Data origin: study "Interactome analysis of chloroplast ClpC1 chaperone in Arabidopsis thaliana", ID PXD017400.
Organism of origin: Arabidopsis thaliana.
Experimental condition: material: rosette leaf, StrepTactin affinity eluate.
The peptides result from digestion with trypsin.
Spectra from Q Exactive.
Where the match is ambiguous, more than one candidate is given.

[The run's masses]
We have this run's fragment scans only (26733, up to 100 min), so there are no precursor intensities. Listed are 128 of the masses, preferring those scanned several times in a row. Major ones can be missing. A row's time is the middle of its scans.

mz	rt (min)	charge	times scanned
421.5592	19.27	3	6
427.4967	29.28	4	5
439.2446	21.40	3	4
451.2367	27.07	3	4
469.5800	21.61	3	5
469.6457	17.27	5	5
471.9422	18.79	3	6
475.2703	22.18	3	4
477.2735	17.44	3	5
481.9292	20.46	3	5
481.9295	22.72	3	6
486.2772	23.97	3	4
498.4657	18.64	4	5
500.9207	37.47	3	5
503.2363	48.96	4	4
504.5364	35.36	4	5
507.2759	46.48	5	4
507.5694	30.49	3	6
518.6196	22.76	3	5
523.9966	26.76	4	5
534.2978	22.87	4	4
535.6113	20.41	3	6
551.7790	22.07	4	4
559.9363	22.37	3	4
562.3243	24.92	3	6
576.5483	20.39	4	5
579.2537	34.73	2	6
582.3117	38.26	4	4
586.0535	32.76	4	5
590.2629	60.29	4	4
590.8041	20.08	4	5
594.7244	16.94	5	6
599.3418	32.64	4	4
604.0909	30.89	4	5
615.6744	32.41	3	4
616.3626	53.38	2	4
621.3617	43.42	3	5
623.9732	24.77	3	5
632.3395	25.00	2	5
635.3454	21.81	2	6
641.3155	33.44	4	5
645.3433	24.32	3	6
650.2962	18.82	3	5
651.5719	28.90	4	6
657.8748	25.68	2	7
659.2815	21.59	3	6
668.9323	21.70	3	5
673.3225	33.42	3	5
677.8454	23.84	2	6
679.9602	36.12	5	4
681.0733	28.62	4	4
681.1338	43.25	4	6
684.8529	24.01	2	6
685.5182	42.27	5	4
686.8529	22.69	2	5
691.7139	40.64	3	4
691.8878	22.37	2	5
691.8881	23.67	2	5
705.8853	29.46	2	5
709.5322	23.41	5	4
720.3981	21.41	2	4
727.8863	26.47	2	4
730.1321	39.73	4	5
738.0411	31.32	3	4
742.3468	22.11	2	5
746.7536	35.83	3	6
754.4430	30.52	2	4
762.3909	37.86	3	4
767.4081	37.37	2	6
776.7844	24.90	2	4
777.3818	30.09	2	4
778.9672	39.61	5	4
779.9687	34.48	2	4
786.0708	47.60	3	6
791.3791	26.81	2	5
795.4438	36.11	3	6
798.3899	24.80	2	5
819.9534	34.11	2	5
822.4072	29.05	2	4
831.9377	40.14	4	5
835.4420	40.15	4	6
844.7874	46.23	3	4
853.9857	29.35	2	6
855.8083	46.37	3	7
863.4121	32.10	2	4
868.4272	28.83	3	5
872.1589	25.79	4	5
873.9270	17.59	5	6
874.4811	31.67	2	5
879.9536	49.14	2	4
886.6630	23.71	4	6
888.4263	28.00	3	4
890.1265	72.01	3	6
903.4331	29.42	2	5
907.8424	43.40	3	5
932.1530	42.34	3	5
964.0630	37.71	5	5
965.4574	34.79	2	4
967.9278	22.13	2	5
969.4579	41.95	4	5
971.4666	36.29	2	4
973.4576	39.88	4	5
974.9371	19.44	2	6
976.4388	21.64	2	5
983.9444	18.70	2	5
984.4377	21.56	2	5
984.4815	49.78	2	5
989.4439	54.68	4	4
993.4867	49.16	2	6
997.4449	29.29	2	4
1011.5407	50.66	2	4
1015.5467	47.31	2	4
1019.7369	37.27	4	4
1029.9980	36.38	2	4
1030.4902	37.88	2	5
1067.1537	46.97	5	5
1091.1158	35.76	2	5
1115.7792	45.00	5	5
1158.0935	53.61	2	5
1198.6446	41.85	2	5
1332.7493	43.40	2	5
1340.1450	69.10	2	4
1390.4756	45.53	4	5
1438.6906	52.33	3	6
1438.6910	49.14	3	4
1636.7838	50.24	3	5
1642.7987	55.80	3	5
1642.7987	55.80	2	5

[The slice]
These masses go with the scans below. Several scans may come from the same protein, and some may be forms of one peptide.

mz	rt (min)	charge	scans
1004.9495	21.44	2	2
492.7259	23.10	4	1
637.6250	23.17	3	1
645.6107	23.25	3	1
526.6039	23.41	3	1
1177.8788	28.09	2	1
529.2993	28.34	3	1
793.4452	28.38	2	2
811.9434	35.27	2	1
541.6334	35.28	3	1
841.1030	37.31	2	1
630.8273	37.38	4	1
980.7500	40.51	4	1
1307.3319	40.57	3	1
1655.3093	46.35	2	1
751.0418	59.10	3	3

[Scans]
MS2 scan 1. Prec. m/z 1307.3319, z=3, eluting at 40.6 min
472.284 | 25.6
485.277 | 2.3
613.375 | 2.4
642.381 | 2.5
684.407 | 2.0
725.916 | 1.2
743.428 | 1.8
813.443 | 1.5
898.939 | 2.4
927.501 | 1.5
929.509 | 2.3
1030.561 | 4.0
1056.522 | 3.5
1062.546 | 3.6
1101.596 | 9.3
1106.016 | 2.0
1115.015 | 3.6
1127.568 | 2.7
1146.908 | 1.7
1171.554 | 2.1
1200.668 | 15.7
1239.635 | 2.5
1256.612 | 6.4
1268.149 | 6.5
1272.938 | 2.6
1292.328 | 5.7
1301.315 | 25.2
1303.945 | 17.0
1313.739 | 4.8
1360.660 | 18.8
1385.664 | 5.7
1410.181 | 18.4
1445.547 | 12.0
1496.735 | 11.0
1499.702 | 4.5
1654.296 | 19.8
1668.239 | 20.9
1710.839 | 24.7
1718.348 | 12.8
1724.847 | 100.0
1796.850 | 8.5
Sequences that fit:
1. GKEVAKAENEAEEGGPTVTESDIQHIVATWTGIPVEK (almost certain)
Protein: Chaperone protein ClpC2, chloroplastic (CLPC2, Q9SXJ7)
Fragment assignments: 472.284 y4 | 485.277 b5 | 613.375 b6 | 642.381 y6 | 684.407 b7 | 725.916 y13 2+ | 743.428 y7 | 813.443 b8 | 898.939 b18 2+ | 927.501 b9 | 929.509 y8 | 1030.561 y9 | 1056.522 b10 | 1062.546 y19 2+ | 1101.596 y10 | 1106.016 b22-H2O 2+ | 1115.015 b22 2+ | 1127.568 b11 | 1171.554 b23 2+ | 1200.668 y11 | 1239.635 y23 2+ | 1256.612 b12 | 1268.149 y24 2+ | 1301.315 prec-H2O 3+ | 1313.739 y12 | 1360.660 b26 2+ | 1385.664 b13 | 1410.181 b27 2+ | 1499.702 b15 | 1654.296 y31 2+ | 1718.348 y32 2+ | 1724.847 b33 2+ | 1796.850 b18

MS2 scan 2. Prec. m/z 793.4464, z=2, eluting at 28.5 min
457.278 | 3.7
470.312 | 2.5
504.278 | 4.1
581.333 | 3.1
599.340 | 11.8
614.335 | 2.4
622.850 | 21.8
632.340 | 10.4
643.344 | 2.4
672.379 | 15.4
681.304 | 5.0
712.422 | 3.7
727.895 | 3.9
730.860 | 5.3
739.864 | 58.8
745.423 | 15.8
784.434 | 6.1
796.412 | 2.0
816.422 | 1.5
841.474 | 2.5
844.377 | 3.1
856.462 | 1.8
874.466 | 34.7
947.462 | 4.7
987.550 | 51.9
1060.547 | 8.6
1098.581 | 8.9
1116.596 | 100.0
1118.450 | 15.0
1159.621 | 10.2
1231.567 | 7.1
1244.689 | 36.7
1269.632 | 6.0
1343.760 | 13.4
Sequences that fit:
1. LEVKEIELQVTER (almost certain)
Protein: Chaperone protein ClpC2, chloroplastic (CLPC2, Q9SXJ7)
Fragment assignments: 504.278 y4 | 581.333 b5-H2O | 599.340 b5 | 614.335 y5-H2O | 622.850 y10 2+ | 632.340 y5 | 672.379 y11 2+ | 712.422 b6 | 727.895 y12-H2O 2+ | 745.423 y6 | 784.434 prec-H2O 2+ | 841.474 b7 | 856.462 y7-H2O | 874.466 y7 | 987.550 y8 | 1098.581 y9-H2O | 1116.596 y9 | 1244.689 y10 | 1343.760 y11

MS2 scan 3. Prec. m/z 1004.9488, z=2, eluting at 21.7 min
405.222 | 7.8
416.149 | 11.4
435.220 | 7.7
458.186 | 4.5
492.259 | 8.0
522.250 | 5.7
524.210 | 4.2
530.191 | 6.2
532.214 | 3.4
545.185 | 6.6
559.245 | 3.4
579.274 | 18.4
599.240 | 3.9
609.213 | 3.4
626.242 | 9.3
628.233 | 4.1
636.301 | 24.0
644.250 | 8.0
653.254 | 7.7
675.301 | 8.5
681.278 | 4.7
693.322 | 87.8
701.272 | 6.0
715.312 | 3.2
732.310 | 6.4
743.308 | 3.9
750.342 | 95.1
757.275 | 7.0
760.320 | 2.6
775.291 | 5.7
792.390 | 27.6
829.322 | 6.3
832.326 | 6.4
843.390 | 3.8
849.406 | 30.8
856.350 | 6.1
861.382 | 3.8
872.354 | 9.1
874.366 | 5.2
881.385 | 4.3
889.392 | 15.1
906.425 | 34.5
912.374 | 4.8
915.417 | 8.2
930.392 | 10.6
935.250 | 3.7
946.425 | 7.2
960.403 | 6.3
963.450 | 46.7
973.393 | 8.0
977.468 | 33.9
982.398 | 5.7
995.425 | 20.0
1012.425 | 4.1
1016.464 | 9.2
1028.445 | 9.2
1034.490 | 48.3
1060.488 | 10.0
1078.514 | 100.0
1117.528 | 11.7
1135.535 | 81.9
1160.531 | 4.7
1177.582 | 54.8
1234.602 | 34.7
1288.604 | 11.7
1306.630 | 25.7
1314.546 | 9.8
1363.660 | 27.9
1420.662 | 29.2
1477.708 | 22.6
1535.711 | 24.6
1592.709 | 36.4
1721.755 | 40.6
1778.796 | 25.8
Sequences that fit:
1. MVGENNEVTAS[Formyl]VGGGSSGNSK (less likely)
Protein: Chaperone protein ClpC2, chloroplastic (CLPC2, Q9SXJ7), if the peptide is right
Fragment assignments: 579.274 y6 | 628.233 b6-NH3 | 636.301 y7 | 675.301 y8-H2O | 693.322 y8 | 750.342 y9 | 757.275 b7-NH3 | 849.406 y10 | 856.350 b8-NH3 | 861.382 y18 2+ | 881.385 y19-NH3 2+ | 946.425 y11-H2O | 1028.445 b10-NH3 | 1592.709 y17 | 1721.755 y18 | 1778.796 y19

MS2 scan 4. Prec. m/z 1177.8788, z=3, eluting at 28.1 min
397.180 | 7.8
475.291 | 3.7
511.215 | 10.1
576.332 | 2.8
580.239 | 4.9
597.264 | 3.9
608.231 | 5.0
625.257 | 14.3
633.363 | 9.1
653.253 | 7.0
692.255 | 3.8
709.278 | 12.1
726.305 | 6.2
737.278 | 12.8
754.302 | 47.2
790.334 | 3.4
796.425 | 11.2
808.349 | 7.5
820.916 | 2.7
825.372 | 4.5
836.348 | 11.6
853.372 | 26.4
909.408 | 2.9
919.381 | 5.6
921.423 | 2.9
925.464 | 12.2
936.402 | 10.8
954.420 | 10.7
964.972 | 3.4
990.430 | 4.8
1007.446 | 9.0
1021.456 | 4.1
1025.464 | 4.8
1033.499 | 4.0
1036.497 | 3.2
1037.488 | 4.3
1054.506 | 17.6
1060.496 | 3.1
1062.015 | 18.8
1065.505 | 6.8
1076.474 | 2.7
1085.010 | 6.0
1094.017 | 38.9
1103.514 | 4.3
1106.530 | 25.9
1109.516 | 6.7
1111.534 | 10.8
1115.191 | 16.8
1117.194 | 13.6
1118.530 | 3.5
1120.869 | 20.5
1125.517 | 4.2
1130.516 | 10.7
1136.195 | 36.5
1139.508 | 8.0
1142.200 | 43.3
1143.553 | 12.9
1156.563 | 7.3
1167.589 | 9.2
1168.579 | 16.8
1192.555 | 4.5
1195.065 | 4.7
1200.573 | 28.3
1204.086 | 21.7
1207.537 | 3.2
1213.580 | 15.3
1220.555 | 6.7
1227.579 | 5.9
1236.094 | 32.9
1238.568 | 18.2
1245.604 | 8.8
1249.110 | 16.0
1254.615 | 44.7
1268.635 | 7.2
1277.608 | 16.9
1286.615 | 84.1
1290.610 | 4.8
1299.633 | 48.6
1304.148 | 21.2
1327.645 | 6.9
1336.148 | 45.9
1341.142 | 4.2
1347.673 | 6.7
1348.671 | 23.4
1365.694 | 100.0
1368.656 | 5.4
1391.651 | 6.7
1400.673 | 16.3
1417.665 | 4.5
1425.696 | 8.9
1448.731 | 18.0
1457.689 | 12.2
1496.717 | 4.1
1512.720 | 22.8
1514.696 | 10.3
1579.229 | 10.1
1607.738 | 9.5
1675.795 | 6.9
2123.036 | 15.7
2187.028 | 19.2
Sequences that fit: no reliable match

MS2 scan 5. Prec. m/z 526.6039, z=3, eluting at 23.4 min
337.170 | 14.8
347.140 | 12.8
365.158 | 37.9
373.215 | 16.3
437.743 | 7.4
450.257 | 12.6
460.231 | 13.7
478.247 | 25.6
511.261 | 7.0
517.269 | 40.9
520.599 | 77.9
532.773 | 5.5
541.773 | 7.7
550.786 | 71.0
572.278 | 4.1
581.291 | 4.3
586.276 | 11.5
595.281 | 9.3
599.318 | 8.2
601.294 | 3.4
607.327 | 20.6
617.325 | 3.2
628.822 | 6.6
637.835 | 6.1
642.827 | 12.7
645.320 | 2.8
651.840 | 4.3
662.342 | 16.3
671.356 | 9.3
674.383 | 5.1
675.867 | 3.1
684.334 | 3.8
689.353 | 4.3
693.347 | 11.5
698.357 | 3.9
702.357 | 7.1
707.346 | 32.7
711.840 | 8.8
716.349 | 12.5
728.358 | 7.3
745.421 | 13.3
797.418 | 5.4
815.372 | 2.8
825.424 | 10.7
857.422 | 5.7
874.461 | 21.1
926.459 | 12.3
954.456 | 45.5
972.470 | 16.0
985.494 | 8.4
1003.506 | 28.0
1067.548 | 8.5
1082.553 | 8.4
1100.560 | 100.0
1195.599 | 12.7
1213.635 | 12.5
Sequences that fit:
1. [Formyl]-HAQLPEEARELEK (highly likely)
Protein: Chaperone protein ClpC2, chloroplastic (CLPC2, Q9SXJ7)
Fragment assignments: 365.158 b3 | 373.215 y6 2+ | 460.231 b4-H2O | 478.247 b4 | 520.599 prec-H2O 3+ | 541.773 y9-H2O 2+ | 550.786 y9 2+ | 586.276 b10-H2O 2+ | 595.281 b10 2+ | 607.327 y10 2+ | 642.827 b11-H2O 2+ | 662.342 y11-H2O 2+ | 671.356 y11 2+ | 674.383 y5 | 698.357 y12-NH3 2+ | 707.346 b12-H2O 2+ | 716.349 b12 2+ | 745.421 y6 | 815.372 b7-H2O | 874.461 y7 | 985.494 y8-H2O | 1003.506 y8 | 1082.553 y9-H2O | 1100.560 y9 | 1213.635 y10

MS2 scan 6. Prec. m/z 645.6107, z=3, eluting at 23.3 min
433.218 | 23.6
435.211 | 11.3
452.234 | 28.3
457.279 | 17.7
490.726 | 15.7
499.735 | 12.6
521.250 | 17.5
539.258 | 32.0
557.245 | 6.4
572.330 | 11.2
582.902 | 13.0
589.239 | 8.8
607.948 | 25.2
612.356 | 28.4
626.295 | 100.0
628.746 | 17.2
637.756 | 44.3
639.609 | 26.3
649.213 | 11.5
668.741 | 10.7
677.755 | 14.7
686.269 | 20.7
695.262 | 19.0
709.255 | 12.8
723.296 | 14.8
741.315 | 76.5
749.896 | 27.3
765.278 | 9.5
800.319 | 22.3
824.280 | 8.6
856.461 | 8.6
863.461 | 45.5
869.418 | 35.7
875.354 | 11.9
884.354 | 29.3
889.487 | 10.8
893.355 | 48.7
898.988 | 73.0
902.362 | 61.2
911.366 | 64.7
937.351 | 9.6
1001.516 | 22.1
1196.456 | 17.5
Sequences that fit:
1. IGFDLDHDEKDSSYNR and an aluminium ion in place of three protons (+23.958 Da), position not fixed by the fragments (highly likely)
Protein: Chaperone protein ClpC2, chloroplastic (CLPC2, Q9SXJ7)
Fragment assignments: 435.211 y7 2+ | 452.234 y3 | 490.726 y8-H2O 2+ | 499.735 y8 2+ | 521.250 y4-H2O | 539.258 y4 | 589.239 b10-NH3 2+ | 626.295 y5 | 628.746 y10-H2O 2+ | 637.756 y10 2+ | 639.609 prec-H2O 3+ | 686.269 y11-H2O 2+ | 695.262 y11 2+ | 723.296 y6-H2O | 741.315 y6 | 800.319 y13-H2O 2+ | 869.418 y7 | 902.362 y15-H2O 2+ | 911.366 y15 2+ | 937.351 b8

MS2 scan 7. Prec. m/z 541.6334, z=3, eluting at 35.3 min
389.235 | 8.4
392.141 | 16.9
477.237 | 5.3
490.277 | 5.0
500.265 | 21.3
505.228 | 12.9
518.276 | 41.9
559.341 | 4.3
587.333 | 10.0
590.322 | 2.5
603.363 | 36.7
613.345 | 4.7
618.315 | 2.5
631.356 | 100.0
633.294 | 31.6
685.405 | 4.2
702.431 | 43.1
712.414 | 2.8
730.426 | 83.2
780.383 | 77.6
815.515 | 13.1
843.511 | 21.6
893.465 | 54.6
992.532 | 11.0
Sequences that fit:
1. RPYTLVLFDEIEK (highly likely)
Protein: Chaperone protein ClpC2, chloroplastic (CLPC2, Q9SXJ7)
Fragment assignments: 389.235 y3 | 490.277 a4 | 500.265 b4-H2O | 505.228 LFDE internal | 518.276 b4 | 603.363 a5 | 613.345 b5-H2O | 631.356 b5 | 702.431 a6 | 712.414 b6-H2O | 730.426 b6 | 780.383 y6 | 815.515 a7 | 843.511 b7 | 893.465 y7 | 992.532 y8

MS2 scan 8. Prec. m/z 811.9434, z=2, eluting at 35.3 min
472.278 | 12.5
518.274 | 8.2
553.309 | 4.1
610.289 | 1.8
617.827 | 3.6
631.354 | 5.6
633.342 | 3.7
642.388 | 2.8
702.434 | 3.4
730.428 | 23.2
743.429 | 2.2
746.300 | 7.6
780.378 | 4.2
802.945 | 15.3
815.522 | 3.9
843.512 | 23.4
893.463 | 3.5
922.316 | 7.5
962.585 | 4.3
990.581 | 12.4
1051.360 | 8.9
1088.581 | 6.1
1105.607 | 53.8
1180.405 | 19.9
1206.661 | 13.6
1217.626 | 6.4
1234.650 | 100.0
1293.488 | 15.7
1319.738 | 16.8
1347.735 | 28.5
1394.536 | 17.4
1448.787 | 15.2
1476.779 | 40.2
The same neutral mass as scan 7, in a different charge state and at about the same time. Recurring here: that scan's b4, b5, b6, b7, y6 and y7.
Sequences that fit:
1. RPYTLVLFDEIEK (almost certain)
Protein: Chaperone protein ClpC2, chloroplastic (CLPC2, Q9SXJ7)
Fragment assignments: 518.274 b4 | 553.309 b9 2+ | 617.827 b10 2+ | 631.354 b5 | 702.434 a6 | 730.428 b6 | 780.378 y6 | 802.945 prec-H2O 2+ | 815.522 a7 | 843.512 b7 | 893.463 y7 | 962.585 a8 | 990.581 b8 | 1088.581 b9-NH3 | 1105.607 b9 | 1206.661 y10 | 1217.626 b10-NH3 | 1234.650 b10 | 1319.738 a11 | 1347.735 b11 | 1448.787 a12 | 1476.779 b12

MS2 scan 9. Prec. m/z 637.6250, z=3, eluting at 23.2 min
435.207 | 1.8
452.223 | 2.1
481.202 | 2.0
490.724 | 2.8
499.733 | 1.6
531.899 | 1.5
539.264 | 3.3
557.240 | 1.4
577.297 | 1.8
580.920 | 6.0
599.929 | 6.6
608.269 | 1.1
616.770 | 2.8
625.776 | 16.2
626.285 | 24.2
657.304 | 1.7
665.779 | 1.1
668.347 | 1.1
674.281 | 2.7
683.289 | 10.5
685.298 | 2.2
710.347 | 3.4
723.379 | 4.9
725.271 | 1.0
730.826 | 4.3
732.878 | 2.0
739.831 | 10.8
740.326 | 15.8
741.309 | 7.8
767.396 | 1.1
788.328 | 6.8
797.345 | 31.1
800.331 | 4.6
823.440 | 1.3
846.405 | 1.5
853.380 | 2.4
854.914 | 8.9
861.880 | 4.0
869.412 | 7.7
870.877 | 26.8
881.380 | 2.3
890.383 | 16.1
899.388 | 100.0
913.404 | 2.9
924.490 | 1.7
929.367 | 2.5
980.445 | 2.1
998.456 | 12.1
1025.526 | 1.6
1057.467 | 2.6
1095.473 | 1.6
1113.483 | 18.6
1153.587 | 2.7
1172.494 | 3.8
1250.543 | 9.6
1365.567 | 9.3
Against scan 6, the neutral mass is about 23.96 Da lighter. Recurring here: that scan's y3, y4, y5, y6, y7, y7 2+ and y8 2+. Moved by the same mass, divided by the ion's charge: scan 6's b8 to 913.404, y10 2+ to 625.776, y11 2+ to 683.289, y15 2+ to 899.388.
Sequences that fit:
1. IGFDLDHDEKDSSYNR (almost certain)
Protein: Chaperone protein ClpC2, chloroplastic (CLPC2, Q9SXJ7)
Fragment assignments: 435.207 y7 2+ | 452.223 y3 | 481.202 DLDH internal | 490.724 y8-H2O 2+ | 499.733 y8 2+ | 531.899 y13 3+ | 539.264 y4 | 557.240 y9 2+ | 580.920 y14 3+ | 599.929 y15 3+ | 608.269 y5-H2O | 616.770 y10-H2O 2+ | 625.776 y10 2+ | 626.285 y5 | 674.281 y11-H2O 2+ | 683.289 y11 2+ | 730.826 y12-H2O 2+ | 739.831 y12 2+ | 740.326 y12 2+ isotope | 741.309 y6 | 788.328 y13-H2O 2+ | 797.345 y13 2+ | 861.880 y14-H2O 2+ | 869.412 y7 | 870.877 y14 2+ | 890.383 y15-H2O 2+ | 899.388 y15 2+ | 913.404 b8 | 980.445 y8-H2O | 998.456 y8 | 1095.473 y9-H2O | 1113.483 y9 | 1250.543 y10 | 1365.567 y11

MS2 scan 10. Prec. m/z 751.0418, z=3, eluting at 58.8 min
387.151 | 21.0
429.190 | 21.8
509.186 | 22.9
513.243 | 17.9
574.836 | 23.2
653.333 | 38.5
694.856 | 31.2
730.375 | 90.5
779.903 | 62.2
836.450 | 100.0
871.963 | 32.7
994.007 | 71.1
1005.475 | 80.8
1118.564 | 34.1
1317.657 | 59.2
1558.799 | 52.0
Sequences that fit:
1. YTDEALVAAAQLSHQYISDR (almost certain)
Protein: Chaperone protein ClpC2, chloroplastic (CLPC2, Q9SXJ7)
Fragment assignments: 429.190 HQY internal | 509.186 b4 | 653.333 y5 | 694.856 y12 2+ | 730.375 y13 2+ | 779.903 y14 2+ | 836.450 y15 2+ | 871.963 y16 2+ | 994.007 y18 2+ | 1005.475 b10 | 1118.564 y9 | 1317.657 y11 | 1558.799 y14

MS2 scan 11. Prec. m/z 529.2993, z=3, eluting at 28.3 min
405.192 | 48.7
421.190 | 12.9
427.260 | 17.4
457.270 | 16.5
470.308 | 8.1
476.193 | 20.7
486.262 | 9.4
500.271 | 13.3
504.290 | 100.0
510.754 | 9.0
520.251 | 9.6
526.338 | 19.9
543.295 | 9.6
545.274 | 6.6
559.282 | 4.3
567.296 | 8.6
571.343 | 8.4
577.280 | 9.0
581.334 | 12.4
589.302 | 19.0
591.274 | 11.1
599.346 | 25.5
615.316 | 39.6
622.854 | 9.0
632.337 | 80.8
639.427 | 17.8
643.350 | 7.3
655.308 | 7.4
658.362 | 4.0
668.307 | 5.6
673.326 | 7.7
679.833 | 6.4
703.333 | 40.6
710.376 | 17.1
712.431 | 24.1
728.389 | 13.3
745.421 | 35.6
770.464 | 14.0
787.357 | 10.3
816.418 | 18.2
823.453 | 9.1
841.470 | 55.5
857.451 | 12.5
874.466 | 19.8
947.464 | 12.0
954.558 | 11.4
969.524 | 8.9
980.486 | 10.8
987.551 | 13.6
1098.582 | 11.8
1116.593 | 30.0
Same neutral mass as scan 2, at another charge and at about the same time. The peaks in common include scan 2's b6, b7, y5, y6, y7, y8, y9 and y10 2+.
Sequences that fit:
1. LEVKEIELQVTER (almost certain)
Protein: Chaperone protein ClpC2, chloroplastic (CLPC2, Q9SXJ7)
Fragment assignments: 486.262 y4-H2O | 500.271 KEIE internal | 581.334 b5-H2O | 599.346 b5 | 615.316 y5-NH3 | 622.854 y10 2+ | 632.337 y5 | 712.431 b6 | 728.389 y6-NH3 | 745.421 y6 | 823.453 b7-H2O | 841.470 b7 | 857.451 y7-NH3 | 874.466 y7 | 954.558 b8 | 969.524 y8-H2O | 987.551 y8 | 1098.582 y9-H2O | 1116.593 y9

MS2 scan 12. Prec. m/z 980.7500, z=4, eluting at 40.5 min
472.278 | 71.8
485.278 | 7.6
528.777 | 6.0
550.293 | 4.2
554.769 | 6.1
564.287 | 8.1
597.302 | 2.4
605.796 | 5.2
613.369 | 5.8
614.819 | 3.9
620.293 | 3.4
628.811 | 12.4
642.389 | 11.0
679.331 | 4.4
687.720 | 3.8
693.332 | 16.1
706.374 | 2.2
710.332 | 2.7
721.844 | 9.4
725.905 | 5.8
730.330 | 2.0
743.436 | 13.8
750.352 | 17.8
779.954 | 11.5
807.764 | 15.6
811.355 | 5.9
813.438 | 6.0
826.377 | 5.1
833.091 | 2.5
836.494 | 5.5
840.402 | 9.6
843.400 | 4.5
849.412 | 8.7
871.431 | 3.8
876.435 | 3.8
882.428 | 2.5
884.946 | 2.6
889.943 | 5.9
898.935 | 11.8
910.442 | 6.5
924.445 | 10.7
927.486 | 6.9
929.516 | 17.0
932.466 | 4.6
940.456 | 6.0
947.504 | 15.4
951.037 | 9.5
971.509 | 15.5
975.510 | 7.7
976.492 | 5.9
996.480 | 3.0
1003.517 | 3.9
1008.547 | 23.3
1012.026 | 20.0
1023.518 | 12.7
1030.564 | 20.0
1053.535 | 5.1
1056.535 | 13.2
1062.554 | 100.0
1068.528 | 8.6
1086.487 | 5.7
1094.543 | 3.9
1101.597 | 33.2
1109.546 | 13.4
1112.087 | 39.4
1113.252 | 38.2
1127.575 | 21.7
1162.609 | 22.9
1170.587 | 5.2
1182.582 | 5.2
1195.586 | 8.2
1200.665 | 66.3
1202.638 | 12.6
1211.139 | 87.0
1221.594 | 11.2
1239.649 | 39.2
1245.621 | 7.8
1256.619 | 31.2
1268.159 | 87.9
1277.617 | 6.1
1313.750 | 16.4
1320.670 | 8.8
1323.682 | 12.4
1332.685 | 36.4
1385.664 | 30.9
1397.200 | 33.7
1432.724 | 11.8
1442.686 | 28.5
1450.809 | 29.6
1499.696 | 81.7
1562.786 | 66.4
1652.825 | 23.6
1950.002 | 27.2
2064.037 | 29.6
The same neutral mass as scan 1, at another charge and at about the same time. Shared peaks include that scan's y9, y10, y11, y12, y13 2+, y19 2+, y23 2+ and y24 2+.
Sequences that fit:
1. GKEVAKAENEAEEGGPTVTESDIQHIVATWTGIPVEK (almost certain)
Protein: Chaperone protein ClpC2, chloroplastic (CLPC2, Q9SXJ7)
Fragment assignments: 472.278 y4 | 485.278 b5 | 528.777 b10 2+ | 564.287 b11 2+ | 613.369 b6 | 620.293 b12-NH3 2+ | 628.811 b12 2+ | 642.389 y6 | 693.332 b13 2+ | 721.844 b14 2+ | 725.905 y13 2+ | 743.436 y7 | 750.352 b15 2+ | 807.764 y22 3+ | 813.438 b8 | 840.402 b17-H2O 2+ | 849.412 b17 2+ | 889.943 b18-H2O 2+ | 898.935 b18 2+ | 927.486 b9 | 929.516 y8 | 940.456 b27 3+ | 947.504 y17 2+ | 976.492 prec-NH3 4+ | 1003.517 y18-NH3 2+ | 1012.026 y18 2+ | 1030.564 y9 | 1053.535 y19-H2O 2+ | 1056.535 b10 | 1062.554 y19 2+ | 1101.597 y10 | 1109.546 b11-H2O | 1112.087 y20 2+ | 1127.575 b11 | 1162.609 y21 2+ | 1182.582 b34 3+ | 1200.665 y11 | 1202.638 y22-NH3 2+ | 1211.139 y22 2+ | 1239.649 y23 2+ | 1245.621 y35 3+ | 1256.619 b12 | 1268.159 y24 2+ | 1313.750 y12 | 1323.682 y25-H2O 2+ | 1332.685 y25 2+ | 1385.664 b13 | 1397.200 y26 2+ | 1432.724 y27 2+ | 1442.686 b14 | 1450.809 y13 | 1499.696 b15

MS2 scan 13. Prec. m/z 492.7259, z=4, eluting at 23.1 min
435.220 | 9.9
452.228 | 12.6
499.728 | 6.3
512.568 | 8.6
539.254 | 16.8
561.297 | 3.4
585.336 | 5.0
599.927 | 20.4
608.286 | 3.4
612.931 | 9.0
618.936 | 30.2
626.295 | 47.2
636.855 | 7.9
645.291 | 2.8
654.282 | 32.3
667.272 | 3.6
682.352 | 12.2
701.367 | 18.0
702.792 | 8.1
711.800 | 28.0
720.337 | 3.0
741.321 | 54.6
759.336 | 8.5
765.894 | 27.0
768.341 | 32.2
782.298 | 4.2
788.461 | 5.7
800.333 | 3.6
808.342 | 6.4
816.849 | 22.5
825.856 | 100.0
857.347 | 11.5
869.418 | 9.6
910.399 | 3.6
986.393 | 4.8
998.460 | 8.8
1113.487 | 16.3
Against scan 9, the neutral mass is about 57.02 Da heavier. Shared peaks include that scan's y3, y4, y5, y6, y7, y8, y8 2+ and y9. Shifted by that mass, divided by the ion's charge: that scan's y10 2+ to 654.282, y11 2+ to 711.800, y12 2+ to 768.341, y13 2+ to 825.856, y14 3+ to 599.927.
Sequences that fit:
1. IGFDLDH[Carbamidomethyl]DEKDSSYNR (about even)
2. IGFDLDHD[Carbamidomethyl]EKDSSYNR (less likely)
3. IGFDLD[Carbamidomethyl]HDEKDSSYNR (less likely)
Protein: Chaperone protein ClpC2, chloroplastic (CLPC2, Q9SXJ7)
Fragment assignments for the first candidate: 452.228 y3 | 499.728 y8 2+ | 512.568 y12 3+ | 539.254 y4 | 599.927 y14 3+ | 608.286 y5-H2O | 618.936 y15 3+ | 626.295 y5 | 645.291 y10-H2O 2+ | 654.282 y10 2+ | 702.792 y11-H2O 2+ | 711.800 y11 2+ | 741.321 y6 | 759.336 y12-H2O 2+ | 768.341 y12 2+ | 816.849 y13-H2O 2+ | 825.856 y13 2+ | 869.418 y7 | 998.460 y8 | 1113.487 y9

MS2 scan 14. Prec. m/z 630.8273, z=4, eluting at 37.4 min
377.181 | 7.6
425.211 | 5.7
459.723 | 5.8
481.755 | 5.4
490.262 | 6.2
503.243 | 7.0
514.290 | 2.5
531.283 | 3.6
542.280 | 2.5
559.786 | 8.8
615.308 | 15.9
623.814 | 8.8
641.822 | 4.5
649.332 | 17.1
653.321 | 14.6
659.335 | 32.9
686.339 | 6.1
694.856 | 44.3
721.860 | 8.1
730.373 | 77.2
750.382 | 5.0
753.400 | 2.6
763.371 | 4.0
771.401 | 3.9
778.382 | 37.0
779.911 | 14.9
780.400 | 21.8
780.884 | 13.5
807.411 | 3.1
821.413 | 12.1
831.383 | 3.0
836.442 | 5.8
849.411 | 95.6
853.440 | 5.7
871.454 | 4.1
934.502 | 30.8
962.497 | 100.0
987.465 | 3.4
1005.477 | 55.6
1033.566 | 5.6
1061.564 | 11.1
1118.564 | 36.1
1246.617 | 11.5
Against scan 10, the neutral mass is about 269.18 Da heavier. Recurring here: scan 10's y5, y9, y12 2+, y13 2+, y14 2+ and y15 2+.
Sequences that fit:
1. LRYTDEALVAAAQLSHQYISDR (almost certain)
Protein: Chaperone protein ClpC2, chloroplastic (CLPC2, Q9SXJ7)
Fragment assignments: 377.181 y3 | 425.211 b7 2+ | 459.723 y7 2+ | 481.755 b8 2+ | 490.262 y4 | 503.243 y8 2+ | 531.283 b9 2+ | 559.786 y9 2+ | 615.308 y10-NH3 2+ | 623.814 y10 2+ | 649.332 b5 | 653.321 y5 | 659.335 y11 2+ | 686.339 y12-NH3 2+ | 694.856 y12 2+ | 721.860 y13-NH3 2+ | 730.373 y13 2+ | 750.382 a6 | 763.371 y6-H2O | 771.401 y14-NH3 2+ | 778.382 b6 | 779.911 y14 2+ | 821.413 a7 | 831.383 b7-H2O | 836.442 y15 2+ | 849.411 b7 | 934.502 b17 2+ | 962.497 b8 | 987.465 y8-H2O | 1005.477 y8 | 1033.566 a9 | 1061.564 b9 | 1118.564 y9 | 1246.617 y10

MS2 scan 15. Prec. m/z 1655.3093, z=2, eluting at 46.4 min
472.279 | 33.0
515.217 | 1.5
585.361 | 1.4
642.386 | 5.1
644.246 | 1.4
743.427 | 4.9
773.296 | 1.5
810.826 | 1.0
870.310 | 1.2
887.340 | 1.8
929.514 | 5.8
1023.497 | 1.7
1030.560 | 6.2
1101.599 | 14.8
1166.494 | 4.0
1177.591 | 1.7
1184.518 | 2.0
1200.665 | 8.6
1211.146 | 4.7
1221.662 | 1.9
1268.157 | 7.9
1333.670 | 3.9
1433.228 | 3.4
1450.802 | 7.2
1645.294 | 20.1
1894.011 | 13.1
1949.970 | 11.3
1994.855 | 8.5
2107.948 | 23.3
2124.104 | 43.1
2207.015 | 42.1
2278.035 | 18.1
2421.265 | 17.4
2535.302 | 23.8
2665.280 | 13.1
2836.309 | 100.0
Sequences that fit:
1. AENEAEEGGPTVTESDIQHIVATWTGIPVEK picked at isotope +2 (almost certain)
Protein: Chaperone protein ClpC2, chloroplastic (CLPC2, Q9SXJ7)
Fragment assignments: 472.279 y4 | 515.217 b5 | 585.361 y5 | 642.386 y6 | 644.246 b6 | 743.427 y7 | 773.296 b7 | 870.310 b9-NH3 | 887.340 b9 | 929.514 y8 | 1030.560 y9 | 1101.599 y10 | 1166.494 b12-H2O | 1184.518 b12 | 1200.665 y11 | 1211.146 y22 2+ | 1268.157 y24 2+ | 1450.802 y13 | 1645.294 prec-H2O 2+ | 1894.011 y17 | 1994.855 b19 | 2107.948 b20 | 2124.104 y19 | 2207.015 b21 | 2278.035 b22 | 2421.265 y22 | 2535.302 y24 | 2836.309 b27

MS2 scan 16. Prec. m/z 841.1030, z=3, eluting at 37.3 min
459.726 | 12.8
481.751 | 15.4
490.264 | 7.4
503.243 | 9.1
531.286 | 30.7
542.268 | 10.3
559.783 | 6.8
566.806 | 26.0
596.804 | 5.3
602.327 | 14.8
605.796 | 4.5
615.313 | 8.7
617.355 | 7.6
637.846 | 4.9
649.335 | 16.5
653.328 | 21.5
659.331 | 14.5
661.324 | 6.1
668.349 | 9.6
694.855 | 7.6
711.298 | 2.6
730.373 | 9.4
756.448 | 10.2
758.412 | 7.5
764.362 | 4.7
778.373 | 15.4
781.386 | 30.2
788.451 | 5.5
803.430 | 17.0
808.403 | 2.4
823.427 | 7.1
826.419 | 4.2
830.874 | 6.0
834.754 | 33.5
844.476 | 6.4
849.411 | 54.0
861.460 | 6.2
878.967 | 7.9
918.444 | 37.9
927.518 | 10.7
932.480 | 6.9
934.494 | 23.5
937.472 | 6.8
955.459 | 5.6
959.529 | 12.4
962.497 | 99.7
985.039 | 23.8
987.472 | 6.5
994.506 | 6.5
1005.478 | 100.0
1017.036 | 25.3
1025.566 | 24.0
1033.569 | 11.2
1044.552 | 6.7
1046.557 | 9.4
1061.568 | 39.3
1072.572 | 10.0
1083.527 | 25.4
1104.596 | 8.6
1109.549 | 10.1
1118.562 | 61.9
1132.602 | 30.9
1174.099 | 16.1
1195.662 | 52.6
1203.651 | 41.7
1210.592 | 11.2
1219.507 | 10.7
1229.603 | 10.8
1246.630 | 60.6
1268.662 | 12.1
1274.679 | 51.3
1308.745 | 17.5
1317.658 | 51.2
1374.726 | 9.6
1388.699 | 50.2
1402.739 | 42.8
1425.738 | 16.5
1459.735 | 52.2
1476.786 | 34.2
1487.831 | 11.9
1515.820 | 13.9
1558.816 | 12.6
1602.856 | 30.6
Sequences that fit:
1. LRYTDEALVAAAQLSHQYISDR picked at isotope +1 (almost certain)
Protein: Chaperone protein ClpC2, chloroplastic (CLPC2, Q9SXJ7)
Fragment assignments: 459.726 y7 2+ | 481.751 b8 2+ | 490.264 y4 | 503.243 y8 2+ | 531.286 b9 2+ | 559.783 y9 2+ | 566.806 b10 2+ | 602.327 b11 2+ | 637.846 b12 2+ | 649.335 b5 | 653.328 y5 | 659.331 y11 2+ | 694.855 y12 2+ | 730.373 y13 2+ | 758.412 b14 2+ | 764.362 y6-NH3 | 778.373 b6 | 781.386 y6 | 834.754 prec-H2O 3+ | 849.411 b7 | 861.460 b16-H2O 2+ | 918.444 y7 | 934.494 b17 2+ | 962.497 b8 | 987.472 y8-H2O | 1005.478 y8 | 1033.569 a9 | 1044.552 b9-NH3 | 1061.568 b9 | 1072.572 b19 2+ | 1118.562 y9 | 1132.602 b10 | 1203.651 b11 | 1229.603 y10-NH3 | 1246.630 y10 | 1274.679 b12 | 1317.658 y11 | 1388.699 y12 | 1402.739 b13 | 1459.735 y13 | 1487.831 a14 | 1515.820 b14 | 1558.816 y14 | 1602.856 b15

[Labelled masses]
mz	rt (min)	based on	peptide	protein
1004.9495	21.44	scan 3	MVGENNEVTAS[Formyl]VGGGSSGNSK (only a guess)	CLPC2, if the peptide is right
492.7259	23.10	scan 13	IGFDLDH[Carbamidomethyl]DEKDSSYNR (site uncertain)	CLPC2
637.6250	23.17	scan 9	IGFDLDHDEKDSSYNR	CLPC2
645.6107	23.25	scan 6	IGFDLDHDEKDSSYNR plus an aluminium ion in place of three protons (+23.958 Da), site not determined	CLPC2
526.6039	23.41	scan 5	[Formyl]-HAQLPEEARELEK	CLPC2
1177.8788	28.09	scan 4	unknown	-
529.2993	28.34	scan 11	LEVKEIELQVTER	CLPC2
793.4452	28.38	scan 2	LEVKEIELQVTER	CLPC2
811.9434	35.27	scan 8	RPYTLVLFDEIEK	CLPC2
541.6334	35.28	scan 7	RPYTLVLFDEIEK	CLPC2
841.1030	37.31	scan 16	LRYTDEALVAAAQLSHQYISDR picked at isotope +1	CLPC2
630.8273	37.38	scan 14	LRYTDEALVAAAQLSHQYISDR	CLPC2
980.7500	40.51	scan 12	GKEVAKAENEAEEGGPTVTESDIQHIVATWTGIPVEK	CLPC2
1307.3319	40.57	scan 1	GKEVAKAENEAEEGGPTVTESDIQHIVATWTGIPVEK	CLPC2
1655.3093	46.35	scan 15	AENEAEEGGPTVTESDIQHIVATWTGIPVEK picked at isotope +2	CLPC2
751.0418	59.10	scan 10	YTDEALVAAAQLSHQYISDR	CLPC2

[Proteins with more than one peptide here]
- Scans 1, 2, 5, 6, 7, 8, 9, 10, 11, 12, 13, 14, 15 and 16: 8 peptides of Chaperone protein ClpC2, chloroplastic (CLPC2, Q9SXJ7). These scans cover residues 479-500, 521-533, 575-611, 730-742, 793-808 and 858-870 of its 952 residues. Scan 3 may belong here too.